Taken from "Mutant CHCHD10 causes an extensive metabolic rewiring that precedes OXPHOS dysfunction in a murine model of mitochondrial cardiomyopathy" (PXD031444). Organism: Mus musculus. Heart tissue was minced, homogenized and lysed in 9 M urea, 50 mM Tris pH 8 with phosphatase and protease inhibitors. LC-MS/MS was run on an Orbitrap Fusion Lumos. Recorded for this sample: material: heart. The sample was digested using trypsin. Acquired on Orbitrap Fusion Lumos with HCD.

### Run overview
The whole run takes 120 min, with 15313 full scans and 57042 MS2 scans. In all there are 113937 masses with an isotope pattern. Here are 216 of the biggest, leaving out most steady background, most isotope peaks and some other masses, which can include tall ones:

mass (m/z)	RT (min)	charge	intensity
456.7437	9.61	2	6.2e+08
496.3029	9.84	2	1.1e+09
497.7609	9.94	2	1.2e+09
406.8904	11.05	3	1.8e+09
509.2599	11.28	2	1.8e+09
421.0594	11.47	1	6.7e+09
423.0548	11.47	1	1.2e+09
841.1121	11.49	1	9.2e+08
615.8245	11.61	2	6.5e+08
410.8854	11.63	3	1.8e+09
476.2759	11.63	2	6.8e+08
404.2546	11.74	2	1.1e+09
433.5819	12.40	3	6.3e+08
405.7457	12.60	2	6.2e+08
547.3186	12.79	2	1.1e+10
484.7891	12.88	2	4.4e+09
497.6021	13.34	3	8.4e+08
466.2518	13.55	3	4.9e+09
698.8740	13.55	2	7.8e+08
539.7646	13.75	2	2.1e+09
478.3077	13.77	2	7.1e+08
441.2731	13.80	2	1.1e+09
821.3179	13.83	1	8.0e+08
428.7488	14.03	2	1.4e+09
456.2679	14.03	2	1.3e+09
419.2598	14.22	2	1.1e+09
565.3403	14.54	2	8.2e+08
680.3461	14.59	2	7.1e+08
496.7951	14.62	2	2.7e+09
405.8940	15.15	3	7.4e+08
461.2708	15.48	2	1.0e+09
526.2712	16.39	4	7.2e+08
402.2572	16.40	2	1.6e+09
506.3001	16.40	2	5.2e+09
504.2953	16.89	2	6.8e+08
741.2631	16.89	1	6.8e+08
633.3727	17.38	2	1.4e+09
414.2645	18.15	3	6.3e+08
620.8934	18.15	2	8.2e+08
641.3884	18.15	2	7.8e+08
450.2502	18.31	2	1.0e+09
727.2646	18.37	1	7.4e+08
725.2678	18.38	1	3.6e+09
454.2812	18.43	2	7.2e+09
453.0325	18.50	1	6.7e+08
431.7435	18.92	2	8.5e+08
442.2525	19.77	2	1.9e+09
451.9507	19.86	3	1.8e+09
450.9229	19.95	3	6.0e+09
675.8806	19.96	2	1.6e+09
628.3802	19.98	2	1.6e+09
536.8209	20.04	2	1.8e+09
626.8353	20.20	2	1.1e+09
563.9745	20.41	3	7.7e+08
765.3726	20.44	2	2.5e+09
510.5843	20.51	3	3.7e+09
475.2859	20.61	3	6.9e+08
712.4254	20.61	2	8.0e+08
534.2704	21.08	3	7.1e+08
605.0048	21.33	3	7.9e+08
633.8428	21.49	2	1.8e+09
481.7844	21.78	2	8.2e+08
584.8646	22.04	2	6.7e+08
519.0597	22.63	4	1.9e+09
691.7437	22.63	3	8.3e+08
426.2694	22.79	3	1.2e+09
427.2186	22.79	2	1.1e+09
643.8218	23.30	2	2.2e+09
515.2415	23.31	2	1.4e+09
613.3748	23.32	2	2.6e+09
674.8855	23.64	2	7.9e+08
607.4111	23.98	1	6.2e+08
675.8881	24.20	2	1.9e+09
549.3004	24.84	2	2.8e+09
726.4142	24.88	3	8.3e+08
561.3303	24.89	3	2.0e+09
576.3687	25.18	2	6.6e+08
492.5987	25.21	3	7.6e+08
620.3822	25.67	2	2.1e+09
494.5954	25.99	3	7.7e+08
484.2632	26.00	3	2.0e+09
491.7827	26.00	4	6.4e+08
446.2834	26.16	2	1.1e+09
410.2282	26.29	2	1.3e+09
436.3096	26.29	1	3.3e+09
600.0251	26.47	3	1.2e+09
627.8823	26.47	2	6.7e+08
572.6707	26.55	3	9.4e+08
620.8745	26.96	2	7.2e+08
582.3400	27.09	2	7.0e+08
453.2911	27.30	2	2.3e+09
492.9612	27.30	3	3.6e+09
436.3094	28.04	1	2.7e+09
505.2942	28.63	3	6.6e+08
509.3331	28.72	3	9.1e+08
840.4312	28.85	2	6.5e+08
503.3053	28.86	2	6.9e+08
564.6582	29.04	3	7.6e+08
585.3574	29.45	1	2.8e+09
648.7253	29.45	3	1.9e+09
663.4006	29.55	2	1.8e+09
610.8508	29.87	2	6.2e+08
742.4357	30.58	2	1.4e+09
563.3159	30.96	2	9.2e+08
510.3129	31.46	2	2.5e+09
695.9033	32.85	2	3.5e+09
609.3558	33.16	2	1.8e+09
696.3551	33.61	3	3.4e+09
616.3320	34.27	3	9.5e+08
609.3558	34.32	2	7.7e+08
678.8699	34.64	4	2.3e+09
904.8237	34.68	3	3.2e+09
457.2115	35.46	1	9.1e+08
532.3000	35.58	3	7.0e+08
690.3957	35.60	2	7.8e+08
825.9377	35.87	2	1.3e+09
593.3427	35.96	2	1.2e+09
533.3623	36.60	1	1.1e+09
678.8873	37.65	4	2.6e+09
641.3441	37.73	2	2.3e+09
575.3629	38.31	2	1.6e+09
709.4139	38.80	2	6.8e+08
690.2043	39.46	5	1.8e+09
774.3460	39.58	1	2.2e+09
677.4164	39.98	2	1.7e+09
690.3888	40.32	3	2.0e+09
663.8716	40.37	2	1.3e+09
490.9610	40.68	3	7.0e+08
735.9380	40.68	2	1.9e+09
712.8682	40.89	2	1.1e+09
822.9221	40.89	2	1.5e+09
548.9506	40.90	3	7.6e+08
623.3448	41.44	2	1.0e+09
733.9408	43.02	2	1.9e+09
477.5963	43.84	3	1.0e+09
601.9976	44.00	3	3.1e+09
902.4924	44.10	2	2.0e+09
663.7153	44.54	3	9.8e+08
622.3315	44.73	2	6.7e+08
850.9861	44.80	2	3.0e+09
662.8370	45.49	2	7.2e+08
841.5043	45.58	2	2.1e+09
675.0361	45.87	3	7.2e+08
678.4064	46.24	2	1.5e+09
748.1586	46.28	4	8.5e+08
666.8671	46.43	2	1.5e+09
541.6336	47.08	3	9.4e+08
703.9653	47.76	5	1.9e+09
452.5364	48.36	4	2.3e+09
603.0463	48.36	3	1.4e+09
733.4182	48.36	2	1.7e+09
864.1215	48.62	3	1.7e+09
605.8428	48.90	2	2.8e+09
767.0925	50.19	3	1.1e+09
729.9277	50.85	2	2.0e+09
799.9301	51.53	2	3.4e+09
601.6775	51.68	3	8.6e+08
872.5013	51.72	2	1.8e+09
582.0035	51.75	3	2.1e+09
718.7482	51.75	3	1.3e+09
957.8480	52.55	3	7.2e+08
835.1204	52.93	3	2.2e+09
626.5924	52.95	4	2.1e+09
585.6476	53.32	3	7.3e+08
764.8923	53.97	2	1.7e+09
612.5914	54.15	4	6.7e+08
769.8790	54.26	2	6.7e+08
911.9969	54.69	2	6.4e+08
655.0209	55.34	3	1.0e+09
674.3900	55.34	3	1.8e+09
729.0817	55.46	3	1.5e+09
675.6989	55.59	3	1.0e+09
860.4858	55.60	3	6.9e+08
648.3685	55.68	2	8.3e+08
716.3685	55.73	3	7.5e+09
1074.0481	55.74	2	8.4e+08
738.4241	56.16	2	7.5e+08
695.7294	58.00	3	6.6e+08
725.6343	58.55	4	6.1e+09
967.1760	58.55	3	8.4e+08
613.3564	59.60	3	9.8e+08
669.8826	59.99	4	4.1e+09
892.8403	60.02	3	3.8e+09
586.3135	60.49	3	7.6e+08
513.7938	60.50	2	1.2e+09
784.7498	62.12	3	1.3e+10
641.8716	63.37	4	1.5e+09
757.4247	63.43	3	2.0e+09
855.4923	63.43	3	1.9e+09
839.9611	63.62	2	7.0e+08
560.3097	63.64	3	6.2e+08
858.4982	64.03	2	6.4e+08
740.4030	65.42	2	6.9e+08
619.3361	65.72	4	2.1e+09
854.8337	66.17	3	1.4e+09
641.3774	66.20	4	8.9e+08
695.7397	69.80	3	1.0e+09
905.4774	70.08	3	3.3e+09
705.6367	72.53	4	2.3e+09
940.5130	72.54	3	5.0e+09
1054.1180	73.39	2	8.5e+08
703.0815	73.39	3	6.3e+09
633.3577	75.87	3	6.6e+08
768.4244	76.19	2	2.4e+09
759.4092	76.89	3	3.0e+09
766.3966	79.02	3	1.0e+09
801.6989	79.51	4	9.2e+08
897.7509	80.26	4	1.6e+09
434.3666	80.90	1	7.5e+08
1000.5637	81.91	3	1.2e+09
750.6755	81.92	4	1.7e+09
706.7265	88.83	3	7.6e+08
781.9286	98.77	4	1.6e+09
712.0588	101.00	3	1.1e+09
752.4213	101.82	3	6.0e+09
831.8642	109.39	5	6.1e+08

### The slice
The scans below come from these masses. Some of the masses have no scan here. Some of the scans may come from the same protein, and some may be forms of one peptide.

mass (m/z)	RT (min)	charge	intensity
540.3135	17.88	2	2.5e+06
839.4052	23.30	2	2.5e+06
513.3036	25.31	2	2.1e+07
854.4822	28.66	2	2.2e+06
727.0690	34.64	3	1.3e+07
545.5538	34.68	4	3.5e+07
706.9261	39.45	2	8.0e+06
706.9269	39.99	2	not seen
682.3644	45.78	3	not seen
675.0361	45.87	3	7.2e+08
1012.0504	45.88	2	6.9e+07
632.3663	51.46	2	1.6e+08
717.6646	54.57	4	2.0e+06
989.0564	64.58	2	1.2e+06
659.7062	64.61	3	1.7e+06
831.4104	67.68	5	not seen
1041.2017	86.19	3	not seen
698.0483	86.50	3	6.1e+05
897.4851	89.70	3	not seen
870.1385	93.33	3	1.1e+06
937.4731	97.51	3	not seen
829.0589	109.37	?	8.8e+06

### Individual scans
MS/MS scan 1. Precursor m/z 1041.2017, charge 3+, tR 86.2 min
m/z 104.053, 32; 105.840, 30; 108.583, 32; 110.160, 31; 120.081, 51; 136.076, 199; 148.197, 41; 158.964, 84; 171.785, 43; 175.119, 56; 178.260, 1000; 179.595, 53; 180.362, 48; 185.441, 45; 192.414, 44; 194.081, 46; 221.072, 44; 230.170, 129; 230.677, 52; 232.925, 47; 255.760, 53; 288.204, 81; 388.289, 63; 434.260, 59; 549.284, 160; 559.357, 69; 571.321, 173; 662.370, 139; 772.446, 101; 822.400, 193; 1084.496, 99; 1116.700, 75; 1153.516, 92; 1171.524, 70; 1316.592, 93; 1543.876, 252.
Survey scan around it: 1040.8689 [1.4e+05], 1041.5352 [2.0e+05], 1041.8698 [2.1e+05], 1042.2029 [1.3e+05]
Peptide matches: {"[+304.2071]-EDLC[+57.0215]FDSYMIPTNDLK[+304.2071]PGELR": "confident"}
Fragment ions:
- 1543.876: y11
- 136.076: imm Y
- 822.400: b4
- 571.321: y5
- 549.284: b2
- 662.370: b3
- 772.446: y11++
- 1084.496: b6
- 1316.592: b8-H2O
- 1153.516: b7-H2O
- 288.204: y2
- 1116.700: y7
- 1171.524: b7
- 434.260: b1
- 175.119: y1
- 120.081: imm F
- 104.053: imm M

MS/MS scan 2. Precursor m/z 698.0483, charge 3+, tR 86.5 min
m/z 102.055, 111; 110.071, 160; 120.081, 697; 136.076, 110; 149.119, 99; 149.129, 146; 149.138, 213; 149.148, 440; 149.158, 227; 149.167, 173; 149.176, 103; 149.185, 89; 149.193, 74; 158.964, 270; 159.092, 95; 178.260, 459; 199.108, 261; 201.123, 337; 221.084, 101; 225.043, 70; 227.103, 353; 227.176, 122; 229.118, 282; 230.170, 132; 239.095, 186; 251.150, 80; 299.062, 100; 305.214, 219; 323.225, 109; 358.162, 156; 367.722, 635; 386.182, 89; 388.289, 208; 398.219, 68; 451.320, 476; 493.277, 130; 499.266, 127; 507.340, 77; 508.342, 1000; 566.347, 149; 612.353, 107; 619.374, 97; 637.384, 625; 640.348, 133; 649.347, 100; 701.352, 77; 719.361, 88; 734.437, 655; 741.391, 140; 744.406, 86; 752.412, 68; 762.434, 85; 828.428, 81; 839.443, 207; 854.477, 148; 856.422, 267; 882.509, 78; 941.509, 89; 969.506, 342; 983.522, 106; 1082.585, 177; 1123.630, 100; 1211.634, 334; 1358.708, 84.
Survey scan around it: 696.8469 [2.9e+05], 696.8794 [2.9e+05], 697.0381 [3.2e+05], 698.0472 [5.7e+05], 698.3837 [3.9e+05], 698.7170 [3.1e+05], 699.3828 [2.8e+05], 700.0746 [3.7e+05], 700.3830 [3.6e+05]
Peptide matches: {"VEELTFHLLEFPEGK[+304.2071]": "confident"}
Fragment ions:
- 508.342: y2
- 120.081: imm F
- 734.437: y4
- 367.722: y4++
- 637.384: y3
- 451.320: y1
- 227.103: PE internal
- 969.506: b8
- 201.123: a2
- 1211.634: b10
- 229.118: b2
- 856.422: b7
- 199.108: PE-CO internal
- 305.214: tag ion
- 1082.585: b9
- 110.071: imm H
- 358.162: b3
- 493.277: HLLE internal
- 499.266: LTFH internal
- 227.176: LL internal
- 102.055: imm E
- 1123.630: y7
- 619.374: y3-H2O
- 941.509: a8
- 386.182: TFH internal
- 719.361: b6
- 1358.708: b11
- 828.428: a7
- 251.150: HL internal
- 701.352: b6-H2O
- 398.219: FHL internal
- 752.412: y10-NH3++

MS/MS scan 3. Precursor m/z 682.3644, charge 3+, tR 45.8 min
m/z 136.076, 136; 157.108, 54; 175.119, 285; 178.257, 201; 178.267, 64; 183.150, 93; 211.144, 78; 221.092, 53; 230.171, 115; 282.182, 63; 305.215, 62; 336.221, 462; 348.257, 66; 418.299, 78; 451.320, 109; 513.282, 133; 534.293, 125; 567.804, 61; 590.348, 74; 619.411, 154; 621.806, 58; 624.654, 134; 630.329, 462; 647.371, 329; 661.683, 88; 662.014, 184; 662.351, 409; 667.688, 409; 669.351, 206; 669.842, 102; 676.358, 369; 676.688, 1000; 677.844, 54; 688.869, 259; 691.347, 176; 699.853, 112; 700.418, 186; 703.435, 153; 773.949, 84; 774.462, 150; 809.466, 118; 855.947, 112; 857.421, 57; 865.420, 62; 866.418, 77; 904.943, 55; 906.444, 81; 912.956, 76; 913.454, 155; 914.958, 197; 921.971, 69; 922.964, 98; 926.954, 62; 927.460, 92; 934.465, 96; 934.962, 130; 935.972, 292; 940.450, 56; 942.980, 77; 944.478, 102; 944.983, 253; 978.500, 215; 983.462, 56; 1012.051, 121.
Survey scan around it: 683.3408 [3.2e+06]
Peptide matches: {"[+304.2071]-NLDIERPTYTNLNR with a sodium ion in place of a proton (+21.982 Da) (unlocalised)": "doubtful"}
Fragment ions:
- 676.688: prec-NH3+++
- 676.358: prec-H2O+++
- 175.119: y1
- 688.869: y11++
- 978.500: y8
- 669.351: b3
- 136.076: imm Y
- 534.293: b6++
- 305.215: tag ion
- 567.804: y9++
- 157.108: y1-H2O

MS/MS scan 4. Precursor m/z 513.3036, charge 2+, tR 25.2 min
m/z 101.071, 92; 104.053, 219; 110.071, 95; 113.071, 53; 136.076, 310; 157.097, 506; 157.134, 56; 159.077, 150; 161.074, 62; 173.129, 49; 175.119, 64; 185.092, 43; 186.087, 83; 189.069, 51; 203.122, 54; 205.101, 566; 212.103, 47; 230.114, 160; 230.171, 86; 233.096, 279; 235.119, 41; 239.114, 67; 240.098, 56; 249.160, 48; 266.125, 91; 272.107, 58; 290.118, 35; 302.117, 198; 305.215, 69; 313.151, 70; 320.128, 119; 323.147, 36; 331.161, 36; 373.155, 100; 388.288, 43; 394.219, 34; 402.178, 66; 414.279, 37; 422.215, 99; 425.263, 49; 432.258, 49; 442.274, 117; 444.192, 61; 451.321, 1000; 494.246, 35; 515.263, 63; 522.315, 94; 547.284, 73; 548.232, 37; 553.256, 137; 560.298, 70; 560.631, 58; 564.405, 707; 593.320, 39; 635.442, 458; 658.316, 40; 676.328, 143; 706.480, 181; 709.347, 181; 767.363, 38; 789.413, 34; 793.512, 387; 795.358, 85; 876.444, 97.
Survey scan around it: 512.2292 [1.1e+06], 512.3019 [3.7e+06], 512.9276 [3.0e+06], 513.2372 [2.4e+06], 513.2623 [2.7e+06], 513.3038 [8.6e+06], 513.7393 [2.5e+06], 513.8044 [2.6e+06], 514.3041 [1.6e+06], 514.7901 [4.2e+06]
Peptide matches: {"TMSAALK[+304.2071]": "confident"}
Fragment ions:
- 451.321: y1
- 564.405: y2
- 205.101: a2
- 635.442: y3
- 793.512: y5
- 233.096: b2
- 104.053: imm M
- 302.117: b3-H2O
- 706.480: y4
- 230.114: SAA internal
- 159.077: SA internal
- 320.128: b3
- 373.155: b4-H2O
- 305.215: tag ion
- 444.192: b5-H2O
- 272.107: MSA-H2O internal
- 212.103: SAA-H2O internal
- 290.118: MSA internal

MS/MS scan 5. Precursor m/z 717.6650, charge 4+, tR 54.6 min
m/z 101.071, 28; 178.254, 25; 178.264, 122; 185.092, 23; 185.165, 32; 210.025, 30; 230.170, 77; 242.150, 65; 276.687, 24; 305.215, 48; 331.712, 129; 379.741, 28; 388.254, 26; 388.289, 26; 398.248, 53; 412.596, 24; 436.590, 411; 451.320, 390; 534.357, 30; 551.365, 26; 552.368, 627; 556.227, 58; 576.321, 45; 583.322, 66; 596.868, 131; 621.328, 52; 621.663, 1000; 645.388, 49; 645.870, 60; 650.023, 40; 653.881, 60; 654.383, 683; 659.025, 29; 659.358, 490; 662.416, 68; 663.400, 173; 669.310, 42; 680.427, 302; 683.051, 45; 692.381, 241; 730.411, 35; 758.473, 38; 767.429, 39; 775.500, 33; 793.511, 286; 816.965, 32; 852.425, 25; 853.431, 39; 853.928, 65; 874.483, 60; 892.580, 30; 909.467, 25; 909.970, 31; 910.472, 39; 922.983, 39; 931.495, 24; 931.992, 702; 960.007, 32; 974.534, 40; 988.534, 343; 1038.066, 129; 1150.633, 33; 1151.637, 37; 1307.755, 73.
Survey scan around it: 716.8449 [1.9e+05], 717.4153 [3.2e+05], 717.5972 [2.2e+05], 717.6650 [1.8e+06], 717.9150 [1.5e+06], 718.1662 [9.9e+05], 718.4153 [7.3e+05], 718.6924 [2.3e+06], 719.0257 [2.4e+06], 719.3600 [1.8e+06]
Peptide matches: {"[+304.2071]-SRPK[+304.2071]DDPEVDDLVLQTK[+304.2071]": "confident"}
Fragment ions:
- 621.663: b11+++
- 931.992: b11++
- 654.383: b6++
- 552.368: y2
- 659.358: b12+++
- 436.590: b6+++
- 451.320: y1
- 988.534: b12++
- 680.427: y3
- 793.511: y4
- 692.381: b13+++
- 663.400: y3-NH3
- 596.868: b5++
- 1038.066: b13++
- 331.712: y3-H2O++
- 1307.755: b6
- 662.416: y3-H2O
- 583.322: b10+++
- 242.150: LQ internal
- 874.483: b10++
- 645.870: b6-NH3++
- 556.227: PEVDD internal
- 398.248: b5+++
- 645.388: PK[+304.2071]D internal
- 305.215: tag ion
- 669.310: PEVDDL internal
- 767.429: b8++
- 922.983: b11-H2O++
- 1151.637: y15-H2O++
- 775.500: y4-H2O
- 816.965: b9++
- 892.580: y5
- 534.357: y2-H2O
- 101.071: imm Q
- 388.254: y4-H2O++
- 276.687: y2++

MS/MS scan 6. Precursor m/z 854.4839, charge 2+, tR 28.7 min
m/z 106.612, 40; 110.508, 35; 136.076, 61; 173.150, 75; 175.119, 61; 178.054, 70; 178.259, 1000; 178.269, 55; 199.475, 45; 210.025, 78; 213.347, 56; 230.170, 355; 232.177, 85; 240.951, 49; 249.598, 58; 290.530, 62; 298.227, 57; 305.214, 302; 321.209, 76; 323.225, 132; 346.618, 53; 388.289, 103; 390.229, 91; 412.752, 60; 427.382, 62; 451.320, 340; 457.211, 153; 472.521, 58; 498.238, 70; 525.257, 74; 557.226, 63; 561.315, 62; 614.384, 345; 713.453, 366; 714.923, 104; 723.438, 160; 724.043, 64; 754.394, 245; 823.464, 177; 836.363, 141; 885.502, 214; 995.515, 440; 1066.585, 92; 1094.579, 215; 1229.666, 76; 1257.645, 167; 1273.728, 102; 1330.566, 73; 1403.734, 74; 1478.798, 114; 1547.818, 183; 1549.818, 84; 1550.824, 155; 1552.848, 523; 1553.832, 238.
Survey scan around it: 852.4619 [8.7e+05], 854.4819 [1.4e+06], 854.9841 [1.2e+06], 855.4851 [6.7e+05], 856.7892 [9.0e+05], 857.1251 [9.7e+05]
Peptide matches: {"FDQK[+304.2071]GDVYK[+304.2071]": "confident"}
Fragment ions:
- 995.515: b6
- 713.453: y3
- 614.384: y2
- 451.320: y1
- 305.214: tag ion
- 1094.579: b7
- 885.502: y5
- 823.464: b4
- 1257.645: b8
- 723.438: y7++
- 714.923: y7-NH3++
- 1066.585: a7
- 136.076: imm Y

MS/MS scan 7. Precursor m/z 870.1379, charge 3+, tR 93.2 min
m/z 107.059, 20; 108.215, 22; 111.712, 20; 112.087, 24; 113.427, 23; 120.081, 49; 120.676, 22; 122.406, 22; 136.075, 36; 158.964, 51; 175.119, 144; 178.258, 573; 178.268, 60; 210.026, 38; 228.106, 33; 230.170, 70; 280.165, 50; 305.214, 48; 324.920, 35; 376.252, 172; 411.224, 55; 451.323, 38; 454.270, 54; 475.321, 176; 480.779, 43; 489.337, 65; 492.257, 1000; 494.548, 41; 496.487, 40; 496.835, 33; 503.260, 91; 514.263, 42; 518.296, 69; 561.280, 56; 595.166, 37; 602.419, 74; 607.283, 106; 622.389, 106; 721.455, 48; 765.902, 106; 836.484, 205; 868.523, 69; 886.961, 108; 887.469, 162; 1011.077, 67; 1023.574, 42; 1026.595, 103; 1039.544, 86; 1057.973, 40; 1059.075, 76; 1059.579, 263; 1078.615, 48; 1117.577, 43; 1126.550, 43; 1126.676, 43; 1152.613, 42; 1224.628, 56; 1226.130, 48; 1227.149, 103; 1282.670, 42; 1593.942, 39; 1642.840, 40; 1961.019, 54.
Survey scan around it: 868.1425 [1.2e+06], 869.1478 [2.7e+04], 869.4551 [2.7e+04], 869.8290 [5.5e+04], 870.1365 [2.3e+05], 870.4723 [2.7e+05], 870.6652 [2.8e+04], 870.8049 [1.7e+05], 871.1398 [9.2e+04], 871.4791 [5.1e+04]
Peptide matches: {"[+304.2071]-AVFVDLEPTVIDEIRN[+0.9840]GPYR": "confident"}
Fragment ions:
- 492.257: y4
- 836.484: b5
- 475.321: b2
- 376.252: b1
- 887.469: y15++ 13C
- 175.119: y1
- 886.961: y15++
- 622.389: b3
- 607.283: y5
- 765.902: y13++
- 503.260: y8++
- 1059.075: b16++
- 120.081: imm F
- 721.455: b4
- 305.214: tag ion
- 1078.615: b7
- 514.263: DEIR internal
- 136.075: imm Y
- 112.087: imm R-NH3

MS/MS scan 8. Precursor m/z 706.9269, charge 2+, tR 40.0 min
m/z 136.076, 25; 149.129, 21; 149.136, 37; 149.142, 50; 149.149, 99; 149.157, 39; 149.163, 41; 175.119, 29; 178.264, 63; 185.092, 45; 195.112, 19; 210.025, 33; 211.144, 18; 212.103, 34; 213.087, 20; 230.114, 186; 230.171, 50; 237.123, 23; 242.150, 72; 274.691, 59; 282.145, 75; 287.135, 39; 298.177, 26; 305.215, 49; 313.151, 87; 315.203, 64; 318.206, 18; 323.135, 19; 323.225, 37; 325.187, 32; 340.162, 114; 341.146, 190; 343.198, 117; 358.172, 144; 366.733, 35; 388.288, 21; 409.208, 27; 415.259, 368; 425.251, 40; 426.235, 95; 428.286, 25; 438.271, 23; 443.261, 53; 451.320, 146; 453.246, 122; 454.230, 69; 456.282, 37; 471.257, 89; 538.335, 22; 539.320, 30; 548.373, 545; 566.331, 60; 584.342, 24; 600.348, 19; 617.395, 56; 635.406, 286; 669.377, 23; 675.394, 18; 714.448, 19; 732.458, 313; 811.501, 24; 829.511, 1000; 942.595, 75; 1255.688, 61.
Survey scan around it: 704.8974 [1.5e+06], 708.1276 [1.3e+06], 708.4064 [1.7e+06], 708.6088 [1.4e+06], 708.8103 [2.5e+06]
Peptide matches: {"QTGAILPPSPK[+304.2071]": "confident"}
Fragment ions:
- 829.511: y5
- 548.373: y2
- 415.259: y5++
- 732.458: y4
- 635.406: y3
- 341.146: b4-NH3
- 230.114: b2
- 451.320: y1
- 358.172: b4
- 453.246: b5-H2O
- 343.198: TGAI internal
- 340.162: b4-H2O
- 471.257: b5
- 942.595: y6
- 282.145: PPS internal
- 242.150: GAI internal
- 454.230: b5-NH3
- 566.331: b6-H2O
- 617.395: y3-H2O
- 443.261: a5
- 305.215: tag ion
- 185.092: PS internal
- 287.135: b3
- 212.103: b2-H2O
- 584.342: b6
- 811.501: y5-H2O
- 213.087: b2-NH3
- 714.448: y4-H2O
- 195.112: PP internal
- 211.144: LP internal

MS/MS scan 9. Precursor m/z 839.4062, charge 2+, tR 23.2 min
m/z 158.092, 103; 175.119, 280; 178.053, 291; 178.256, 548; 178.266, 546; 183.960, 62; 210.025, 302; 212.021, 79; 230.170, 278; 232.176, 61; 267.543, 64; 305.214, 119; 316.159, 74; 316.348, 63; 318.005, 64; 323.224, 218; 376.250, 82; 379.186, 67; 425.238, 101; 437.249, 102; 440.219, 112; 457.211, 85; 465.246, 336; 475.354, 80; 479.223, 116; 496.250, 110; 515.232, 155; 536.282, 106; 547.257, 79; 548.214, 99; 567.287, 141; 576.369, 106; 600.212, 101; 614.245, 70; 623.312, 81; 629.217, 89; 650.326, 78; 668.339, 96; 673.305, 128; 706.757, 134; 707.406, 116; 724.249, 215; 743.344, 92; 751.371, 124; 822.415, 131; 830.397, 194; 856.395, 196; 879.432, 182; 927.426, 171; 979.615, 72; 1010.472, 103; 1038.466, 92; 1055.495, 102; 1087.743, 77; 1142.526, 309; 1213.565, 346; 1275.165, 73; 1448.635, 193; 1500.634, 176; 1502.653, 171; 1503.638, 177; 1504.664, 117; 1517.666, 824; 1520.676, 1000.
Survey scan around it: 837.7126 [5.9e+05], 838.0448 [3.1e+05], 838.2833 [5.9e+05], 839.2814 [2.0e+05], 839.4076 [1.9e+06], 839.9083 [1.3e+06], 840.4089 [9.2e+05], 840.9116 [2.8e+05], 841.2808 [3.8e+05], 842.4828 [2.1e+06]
Peptide matches: {"[+304.2071]-C[+57.0215]ASQAGMTAYGTR": "confident"}
Fragment ions:
- 1213.565: y12
- 465.246: b1
- 1142.526: y11
- 175.119: y1
- 856.395: y8
- 830.397: prec-H2O++
- 879.432: b6
- 927.426: y9
- 567.287: y5
- 822.415: b5
- 751.371: b4
- 305.214: tag ion
- 479.223: y4-NH3
- 496.250: y4
- 536.282: b2
- 1010.472: b7
- 158.092: y1-NH3
- 437.249: a1
- 1055.495: y10
- 668.339: y6
- 1038.466: y10-NH3
- 623.312: b3
- 650.326: y6-H2O
- 316.159: y3-NH3

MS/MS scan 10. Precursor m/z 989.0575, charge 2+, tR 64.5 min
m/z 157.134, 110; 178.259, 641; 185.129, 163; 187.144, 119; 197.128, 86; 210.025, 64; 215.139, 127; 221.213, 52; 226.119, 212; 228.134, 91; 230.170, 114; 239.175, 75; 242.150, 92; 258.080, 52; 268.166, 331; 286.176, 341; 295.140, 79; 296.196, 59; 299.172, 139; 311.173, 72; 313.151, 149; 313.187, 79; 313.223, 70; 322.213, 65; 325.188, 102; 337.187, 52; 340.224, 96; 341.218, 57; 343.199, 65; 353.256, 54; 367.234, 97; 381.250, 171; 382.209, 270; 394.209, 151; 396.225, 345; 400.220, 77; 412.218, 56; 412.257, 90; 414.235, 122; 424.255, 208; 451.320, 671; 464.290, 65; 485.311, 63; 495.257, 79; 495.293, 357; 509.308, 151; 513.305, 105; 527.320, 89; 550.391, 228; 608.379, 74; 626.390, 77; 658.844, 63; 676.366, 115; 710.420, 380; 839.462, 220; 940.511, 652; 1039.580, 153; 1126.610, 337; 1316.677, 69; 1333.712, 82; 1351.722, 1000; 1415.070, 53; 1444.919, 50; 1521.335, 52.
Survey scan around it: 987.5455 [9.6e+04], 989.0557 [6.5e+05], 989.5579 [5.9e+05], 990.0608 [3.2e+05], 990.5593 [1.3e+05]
Peptide matches: {"AITIAGVPQSVTEC[+57.0215]VK[+304.2071]": "confident"}
Fragment ions:
- 1351.722: y9
- 451.320: y1
- 940.511: y5
- 710.420: y3
- 286.176: b3
- 1126.610: y7
- 268.166: b3-H2O
- 382.209: GVPQ internal
- 550.391: y2
- 839.462: y4
- 226.119: PQ internal
- 381.250: b4-H2O
- 185.129: b2
- 1039.580: y6
- 509.308: b6-H2O
- 313.151: PQS internal
- 215.139: IT internal
- 187.144: IT-CO internal
- 676.366: y9++
- 157.134: a2
- 325.188: VPQ internal
- 242.150: IAG internal
- 228.134: AGV internal
- 527.320: b6
- 197.128: VP internal
- 1333.712: y9-H2O
- 295.140: PQS-H2O internal
- 626.390: b7
- 608.379: b7-H2O
- 343.199: TIAG internal
- 341.218: IAGV internal
- 412.218: VPQS internal

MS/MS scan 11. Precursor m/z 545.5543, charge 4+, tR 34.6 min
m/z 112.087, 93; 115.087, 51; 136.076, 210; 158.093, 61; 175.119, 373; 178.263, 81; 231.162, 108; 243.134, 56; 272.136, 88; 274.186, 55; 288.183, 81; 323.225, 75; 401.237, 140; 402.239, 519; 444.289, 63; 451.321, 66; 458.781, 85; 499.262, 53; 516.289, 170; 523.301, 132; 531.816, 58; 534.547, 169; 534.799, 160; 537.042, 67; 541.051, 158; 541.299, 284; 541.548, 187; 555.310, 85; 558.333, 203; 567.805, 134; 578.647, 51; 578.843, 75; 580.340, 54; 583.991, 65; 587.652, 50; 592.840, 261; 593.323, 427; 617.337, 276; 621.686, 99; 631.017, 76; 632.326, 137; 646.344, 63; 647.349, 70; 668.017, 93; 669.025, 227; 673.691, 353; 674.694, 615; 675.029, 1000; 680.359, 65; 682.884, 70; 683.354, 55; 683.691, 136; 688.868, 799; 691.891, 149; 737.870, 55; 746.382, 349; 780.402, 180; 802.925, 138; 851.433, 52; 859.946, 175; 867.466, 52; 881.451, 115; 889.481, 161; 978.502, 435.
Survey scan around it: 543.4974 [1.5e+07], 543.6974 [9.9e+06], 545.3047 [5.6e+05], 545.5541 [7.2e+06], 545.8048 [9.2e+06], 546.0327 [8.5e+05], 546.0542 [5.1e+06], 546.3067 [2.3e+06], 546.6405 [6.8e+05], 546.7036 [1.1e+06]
Peptide matches: {"[+304.2071]-RNLDIERPTYTNLNR": "confident"}
Fragment ions:
- 688.868: y11++
- 978.502: y8
- 593.323: b12+++
- 175.119: y1
- 746.382: y12++
- 541.299: prec-NH3++++
- 617.337: y5
- 592.840: b7-NH3++
- 136.076: imm Y
- 558.333: b2-NH3
- 541.548: prec-NH3++++ 13C
- 780.402: y6
- 859.946: y14++
- 516.289: y4
- 889.481: b12++
- 541.051: prec-H2O++++
- 691.891: b9-NH3++
- 401.237: b7+++
- 802.925: y13++
- 632.326: y10++
- 567.805: y9++
- 523.301: b6++
- 881.451: y7
- 231.162: b1++
- 112.087: imm R-NH3
- 272.136: y2-NH3
- 458.781: b5++
- 555.310: b11+++
- 288.183: b2++
- 631.017: b13+++
- 680.359: y11-NH3++
- 158.093: y1-NH3
- 243.134: IE internal
- 737.870: y12-NH3++
- 499.262: y4-NH3
- 851.433: y14-NH3++

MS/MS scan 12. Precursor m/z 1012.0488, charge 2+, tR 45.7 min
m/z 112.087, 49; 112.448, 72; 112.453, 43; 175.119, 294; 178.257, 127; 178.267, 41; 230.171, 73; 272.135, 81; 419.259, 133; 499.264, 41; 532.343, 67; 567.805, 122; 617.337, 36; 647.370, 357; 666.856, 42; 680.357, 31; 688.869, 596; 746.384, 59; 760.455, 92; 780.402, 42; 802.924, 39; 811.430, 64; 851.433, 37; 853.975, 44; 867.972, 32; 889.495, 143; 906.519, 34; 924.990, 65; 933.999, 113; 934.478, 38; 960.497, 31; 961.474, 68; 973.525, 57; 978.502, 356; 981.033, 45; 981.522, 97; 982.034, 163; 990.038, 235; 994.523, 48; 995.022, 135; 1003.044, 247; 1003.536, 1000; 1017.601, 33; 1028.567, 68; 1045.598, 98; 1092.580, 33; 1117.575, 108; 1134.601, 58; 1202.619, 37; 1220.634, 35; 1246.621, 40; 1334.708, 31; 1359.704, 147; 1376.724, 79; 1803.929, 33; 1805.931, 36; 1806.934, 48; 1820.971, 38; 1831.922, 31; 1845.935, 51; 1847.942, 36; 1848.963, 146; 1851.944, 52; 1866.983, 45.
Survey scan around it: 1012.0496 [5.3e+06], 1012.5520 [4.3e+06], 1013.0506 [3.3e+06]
Compared with scan 11, this peptide measures about 156.11 Da lighter. The peaks in common include that scan's y1, y5, y6, y8, y9++, y11++, y12++ and y13++. Shifted by that mass, divided by the ion's charge: scan 11's b12++ to 811.430 (b11++ here).
Peptide matches: {"[+304.2071]-NLDIERPTYTNLNR": "confident"}
Fragment ions:
- 1003.536: prec-NH3++
- 688.869: y11++
- 647.370: b3
- 978.502: y8
- 175.119: y1
- 1003.044: prec-H2O++
- 1359.704: y11-NH3
- 889.495: b5
- 419.259: b1
- 567.805: y9++
- 1117.575: y9-NH3
- 1045.598: b6
- 760.455: b4
- 272.135: y2-NH3
- 1376.724: y11
- 1028.567: b6-NH3
- 961.474: y8-NH3
- 532.343: b2
- 924.990: b13++
- 811.430: b11++
- 746.384: y12++
- 1134.601: y9
- 112.087: imm R-NH3
- 780.402: y6
- 499.264: y4-NH3
- 1246.621: y10-NH3
- 802.924: y13++
- 617.337: y5
- 1017.601: a6
- 867.972: b12++
- 960.497: y8-H2O
- 680.357: y11-NH3++

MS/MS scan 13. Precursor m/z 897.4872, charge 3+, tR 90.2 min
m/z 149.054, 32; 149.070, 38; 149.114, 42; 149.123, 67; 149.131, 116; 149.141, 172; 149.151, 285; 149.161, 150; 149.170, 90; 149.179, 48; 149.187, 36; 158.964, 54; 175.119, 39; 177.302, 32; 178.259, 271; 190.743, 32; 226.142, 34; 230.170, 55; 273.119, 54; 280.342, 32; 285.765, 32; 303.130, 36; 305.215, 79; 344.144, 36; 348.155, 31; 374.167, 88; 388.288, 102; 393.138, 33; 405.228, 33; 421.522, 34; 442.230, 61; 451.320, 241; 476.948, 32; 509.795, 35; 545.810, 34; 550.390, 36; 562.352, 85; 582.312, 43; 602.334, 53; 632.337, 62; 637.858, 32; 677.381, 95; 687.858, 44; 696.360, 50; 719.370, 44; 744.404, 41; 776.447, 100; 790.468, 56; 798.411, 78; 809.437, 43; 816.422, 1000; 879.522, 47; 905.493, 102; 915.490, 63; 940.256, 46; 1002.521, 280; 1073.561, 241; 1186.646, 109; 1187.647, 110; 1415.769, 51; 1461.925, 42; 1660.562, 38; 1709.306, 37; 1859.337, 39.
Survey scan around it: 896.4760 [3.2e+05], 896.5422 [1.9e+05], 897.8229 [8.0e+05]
Peptide matches: {"TSNALEK[+304.2071]DLDLLASVPSPSSVSR": "confident"}
Fragment ions:
- 816.422: y8
- 1002.521: y10
- 1073.561: y11
- 1187.647: y12 13C
- 1186.646: y12
- 776.447: K[+304.2071]DLD internal
- 677.381: EK[+304.2071]D internal
- 374.167: b4
- 305.215: tag ion
- 798.411: y8-H2O
- 915.490: y9
- 632.337: y6
- 790.468: LEK[+304.2071]D internal
- 273.119: SNA internal
- 687.858: b10-NH3++
- 719.370: y7
- 582.312: b8++
- 744.404: b11-NH3++
- 175.119: y1
- 303.130: b3
- 344.144: DLD internal

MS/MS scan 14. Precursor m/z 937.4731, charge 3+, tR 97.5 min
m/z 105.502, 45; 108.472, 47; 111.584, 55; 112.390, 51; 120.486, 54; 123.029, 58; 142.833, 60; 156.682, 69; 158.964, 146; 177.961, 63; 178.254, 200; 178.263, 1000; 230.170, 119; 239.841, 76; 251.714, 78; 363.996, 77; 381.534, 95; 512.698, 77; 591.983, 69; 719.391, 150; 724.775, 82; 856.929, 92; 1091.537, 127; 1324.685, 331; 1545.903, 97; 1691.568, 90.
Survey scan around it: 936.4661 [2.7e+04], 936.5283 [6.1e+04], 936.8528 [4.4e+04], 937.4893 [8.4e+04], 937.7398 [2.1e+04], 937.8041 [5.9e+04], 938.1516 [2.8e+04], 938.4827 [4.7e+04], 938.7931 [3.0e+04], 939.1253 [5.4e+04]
Peptide matches: none found

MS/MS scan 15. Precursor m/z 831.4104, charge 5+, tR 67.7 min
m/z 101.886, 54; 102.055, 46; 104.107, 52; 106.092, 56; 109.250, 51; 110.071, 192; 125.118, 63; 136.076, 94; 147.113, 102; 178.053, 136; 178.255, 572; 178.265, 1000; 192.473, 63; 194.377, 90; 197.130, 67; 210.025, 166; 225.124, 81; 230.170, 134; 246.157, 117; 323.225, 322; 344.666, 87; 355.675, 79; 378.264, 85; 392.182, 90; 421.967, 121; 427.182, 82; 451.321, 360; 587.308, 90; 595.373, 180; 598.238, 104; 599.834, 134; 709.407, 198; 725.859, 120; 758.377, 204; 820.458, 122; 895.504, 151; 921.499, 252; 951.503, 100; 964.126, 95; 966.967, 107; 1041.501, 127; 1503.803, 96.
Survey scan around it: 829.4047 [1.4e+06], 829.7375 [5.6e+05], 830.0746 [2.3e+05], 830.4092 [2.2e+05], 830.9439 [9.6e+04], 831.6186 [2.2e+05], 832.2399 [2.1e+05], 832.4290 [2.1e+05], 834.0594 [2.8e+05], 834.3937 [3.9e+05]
Peptide matches: no peptide assigned

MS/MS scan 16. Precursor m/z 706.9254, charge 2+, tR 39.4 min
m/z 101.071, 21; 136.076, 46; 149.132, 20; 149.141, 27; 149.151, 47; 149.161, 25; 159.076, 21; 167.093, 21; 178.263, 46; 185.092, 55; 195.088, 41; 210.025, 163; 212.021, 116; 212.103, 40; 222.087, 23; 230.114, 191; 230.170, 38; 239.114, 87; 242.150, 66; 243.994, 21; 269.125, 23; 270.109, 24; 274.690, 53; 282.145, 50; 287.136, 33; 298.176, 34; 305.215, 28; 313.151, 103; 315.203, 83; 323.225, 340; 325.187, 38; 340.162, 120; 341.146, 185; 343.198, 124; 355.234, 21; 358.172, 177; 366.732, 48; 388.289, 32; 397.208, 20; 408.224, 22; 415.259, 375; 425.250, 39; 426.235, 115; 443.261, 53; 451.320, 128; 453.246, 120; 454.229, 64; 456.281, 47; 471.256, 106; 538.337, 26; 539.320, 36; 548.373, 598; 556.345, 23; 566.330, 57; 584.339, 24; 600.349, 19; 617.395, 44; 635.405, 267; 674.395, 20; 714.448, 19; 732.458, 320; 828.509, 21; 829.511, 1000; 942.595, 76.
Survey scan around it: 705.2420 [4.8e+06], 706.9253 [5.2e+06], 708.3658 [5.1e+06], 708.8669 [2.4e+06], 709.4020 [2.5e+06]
The same precursor as scan 8. The peaks in common include scan 8's b6, y1, y2, y3, y4, y5, y5++ and y6.
Peptide matches: {"QTGAILPPSPK[+304.2071]": "confident"}
Fragment ions:
- 829.511: y5
- 548.373: y2
- 415.259: y5++
- 732.458: y4
- 635.405: y3
- 230.114: b2
- 341.146: b4-NH3
- 358.172: b4
- 451.320: y1
- 343.198: TGAI internal
- 340.162: b4-H2O
- 453.246: b5-H2O
- 471.256: b5
- 942.595: y6
- 242.150: GAI internal
- 454.229: b5-NH3
- 566.330: b6-H2O
- 185.092: PS internal
- 443.261: a5
- 282.145: PPS internal
- 617.395: y3-H2O
- 212.103: b2-H2O
- 287.136: b3
- 305.215: tag ion
- 270.109: b3-NH3
- 584.339: b6
- 556.345: a6
- 269.125: b3-H2O
- 159.076: TG internal
- 355.234: GAIL internal
- 101.071: a1
- 714.448: y4-H2O

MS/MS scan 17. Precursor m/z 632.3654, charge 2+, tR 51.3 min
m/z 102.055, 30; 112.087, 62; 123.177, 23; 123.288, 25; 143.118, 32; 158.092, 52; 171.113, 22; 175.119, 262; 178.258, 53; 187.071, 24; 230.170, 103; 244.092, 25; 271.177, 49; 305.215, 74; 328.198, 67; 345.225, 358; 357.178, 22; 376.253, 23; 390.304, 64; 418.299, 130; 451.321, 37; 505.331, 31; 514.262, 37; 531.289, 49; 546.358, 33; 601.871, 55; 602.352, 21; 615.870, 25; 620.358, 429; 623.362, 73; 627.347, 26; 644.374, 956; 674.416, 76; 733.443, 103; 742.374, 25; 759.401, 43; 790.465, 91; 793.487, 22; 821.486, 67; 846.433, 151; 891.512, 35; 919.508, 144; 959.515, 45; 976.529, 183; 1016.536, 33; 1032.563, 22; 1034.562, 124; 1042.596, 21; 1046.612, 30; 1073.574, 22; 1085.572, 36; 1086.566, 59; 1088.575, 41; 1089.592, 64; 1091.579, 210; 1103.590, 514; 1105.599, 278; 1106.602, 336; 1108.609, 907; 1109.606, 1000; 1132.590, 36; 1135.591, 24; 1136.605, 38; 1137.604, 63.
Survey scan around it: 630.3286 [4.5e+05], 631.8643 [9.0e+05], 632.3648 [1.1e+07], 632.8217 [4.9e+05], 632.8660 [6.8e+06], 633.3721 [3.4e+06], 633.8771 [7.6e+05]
Peptide matches: {"[+304.2071]-LSDIGEGIR": "confident"}
Fragment ions:
- 644.374: y6
- 620.358: b3
- 345.225: y3
- 175.119: y1
- 976.529: b7
- 846.433: y8
- 919.508: b6
- 418.299: b1
- 733.443: b4
- 790.465: b5
- 305.215: tag ion
- 623.362: prec-H2O++
- 328.198: y3-NH3
- 390.304: a1
- 112.087: imm R-NH3
- 158.092: y1-NH3
- 271.177: y2-NH3
- 531.289: y5
- 759.401: y7
- 514.262: y5-NH3
- 891.512: a6
- 143.118: IG-CO internal
- 505.331: b2
- 102.055: imm E
- 627.347: y6-NH3
- 742.374: y7-NH3
- 244.092: GEG internal
- 187.071: GE internal
- 357.178: IGEG internal
- 171.113: IG internal
- 602.352: b3-H2O

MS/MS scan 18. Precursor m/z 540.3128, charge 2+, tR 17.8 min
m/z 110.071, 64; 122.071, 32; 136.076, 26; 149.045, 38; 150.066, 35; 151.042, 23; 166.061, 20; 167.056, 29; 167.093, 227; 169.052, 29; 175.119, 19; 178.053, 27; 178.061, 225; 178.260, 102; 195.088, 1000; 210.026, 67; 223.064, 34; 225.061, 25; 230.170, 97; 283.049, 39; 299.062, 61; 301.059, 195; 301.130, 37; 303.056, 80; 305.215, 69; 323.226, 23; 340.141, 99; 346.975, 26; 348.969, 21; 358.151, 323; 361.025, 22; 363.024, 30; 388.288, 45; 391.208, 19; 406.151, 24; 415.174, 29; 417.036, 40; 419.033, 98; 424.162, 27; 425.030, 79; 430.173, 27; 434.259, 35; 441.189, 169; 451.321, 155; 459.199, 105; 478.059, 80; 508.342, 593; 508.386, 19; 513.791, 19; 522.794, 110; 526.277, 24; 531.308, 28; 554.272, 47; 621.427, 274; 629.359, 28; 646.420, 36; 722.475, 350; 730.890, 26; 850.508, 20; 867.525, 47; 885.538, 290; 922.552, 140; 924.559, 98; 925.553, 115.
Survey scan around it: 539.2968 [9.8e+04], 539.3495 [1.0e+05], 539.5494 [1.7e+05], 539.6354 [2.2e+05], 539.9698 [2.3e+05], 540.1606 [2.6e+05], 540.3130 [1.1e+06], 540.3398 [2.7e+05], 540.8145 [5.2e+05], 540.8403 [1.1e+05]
Peptide matches: {"GHYTIGK[+304.2071]": "confident"}
Fragment ions:
- 195.088: b2
- 508.342: y2
- 722.475: y4
- 358.151: b3
- 885.538: y5
- 621.427: y3
- 167.093: a2
- 441.189: b4-H2O
- 451.321: y1
- 459.199: b4
- 340.141: b3-H2O
- 305.215: tag ion
- 110.071: imm H
- 867.525: y5-H2O
- 554.272: b5-H2O
- 301.130: HY internal
- 531.308: prec-H2O++
- 136.076: imm Y

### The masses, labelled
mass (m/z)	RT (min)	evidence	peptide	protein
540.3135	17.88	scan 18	GHYTIGK[+304.2071]	Tuba4a (or a close relative)
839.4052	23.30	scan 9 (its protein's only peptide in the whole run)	[+304.2071]-C[+57.0215]ASQAGMTAYGTR	Cnn3 (rests on one peptide)
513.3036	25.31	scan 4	TMSAALK[+304.2071]	Dbt
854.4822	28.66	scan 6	FDQK[+304.2071]GDVYK[+304.2071]	Dbt
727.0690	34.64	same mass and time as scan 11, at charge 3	[+304.2071]-RNLDIERPTYTNLNR	Tuba4a (or a close relative)
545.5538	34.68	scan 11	[+304.2071]-RNLDIERPTYTNLNR	Tuba4a (or a close relative)
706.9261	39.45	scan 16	QTGAILPPSPK[+304.2071]	Dbt
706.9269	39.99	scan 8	QTGAILPPSPK[+304.2071]	Dbt
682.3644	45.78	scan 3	[+304.2071]-NLDIERPTYTNLNR with a sodium ion in place of a proton (+21.982 Da); the site is not settled (only a guess)	Tuba4a (or a close relative), if the peptide is right
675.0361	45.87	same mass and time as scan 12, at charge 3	[+304.2071]-NLDIERPTYTNLNR	Tuba4a (or a close relative)
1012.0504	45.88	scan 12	[+304.2071]-NLDIERPTYTNLNR	Tuba4a (or a close relative)
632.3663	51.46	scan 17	[+304.2071]-LSDIGEGIR	Dbt
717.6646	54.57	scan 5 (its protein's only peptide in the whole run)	[+304.2071]-SRPK[+304.2071]DDPEVDDLVLQTK[+304.2071]	Baz1b (rests on one peptide)
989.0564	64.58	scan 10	AITIAGVPQSVTEC[+57.0215]VK[+304.2071]	Pcbp1
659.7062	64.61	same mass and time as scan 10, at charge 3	AITIAGVPQSVTEC[+57.0215]VK[+304.2071]	Pcbp1
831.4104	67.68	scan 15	unlabelled	-
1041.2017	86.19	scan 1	[+304.2071]-EDLC[+57.0215]FDSYMIPTNDLK[+304.2071]PGELR	Mtco2
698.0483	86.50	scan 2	VEELTFHLLEFPEGK[+304.2071]	Pnpla8
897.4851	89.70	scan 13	TSNALEK[+304.2071]DLDLLASVPSPSSVSR	Smap2
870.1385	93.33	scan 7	[+304.2071]-AVFVDLEPTVIDEIRN[+0.9840]GPYR	Tuba4a
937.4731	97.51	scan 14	unlabelled	-
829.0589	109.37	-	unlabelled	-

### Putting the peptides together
- Scans 4, 6, 8, 16 and 17: 4 peptides of Lipoamide acyltransferase component of branched-chain alpha-keto acid dehydrogenase complex, mitochondrial (Dbt, P53395). These scans cover residues 69-77, 212-222, 266-272 and 432-440 of its 482 residues.
- Scans 7, 11, 12 and 18: 4 peptides of Tubulin alpha-4A chain (Tuba4a, P68368). These scans cover residues 65-84, 106-112 and 215-229 of its 448 residues. 3 of the peptides could also come from a close relative. Scan 3 may belong here too.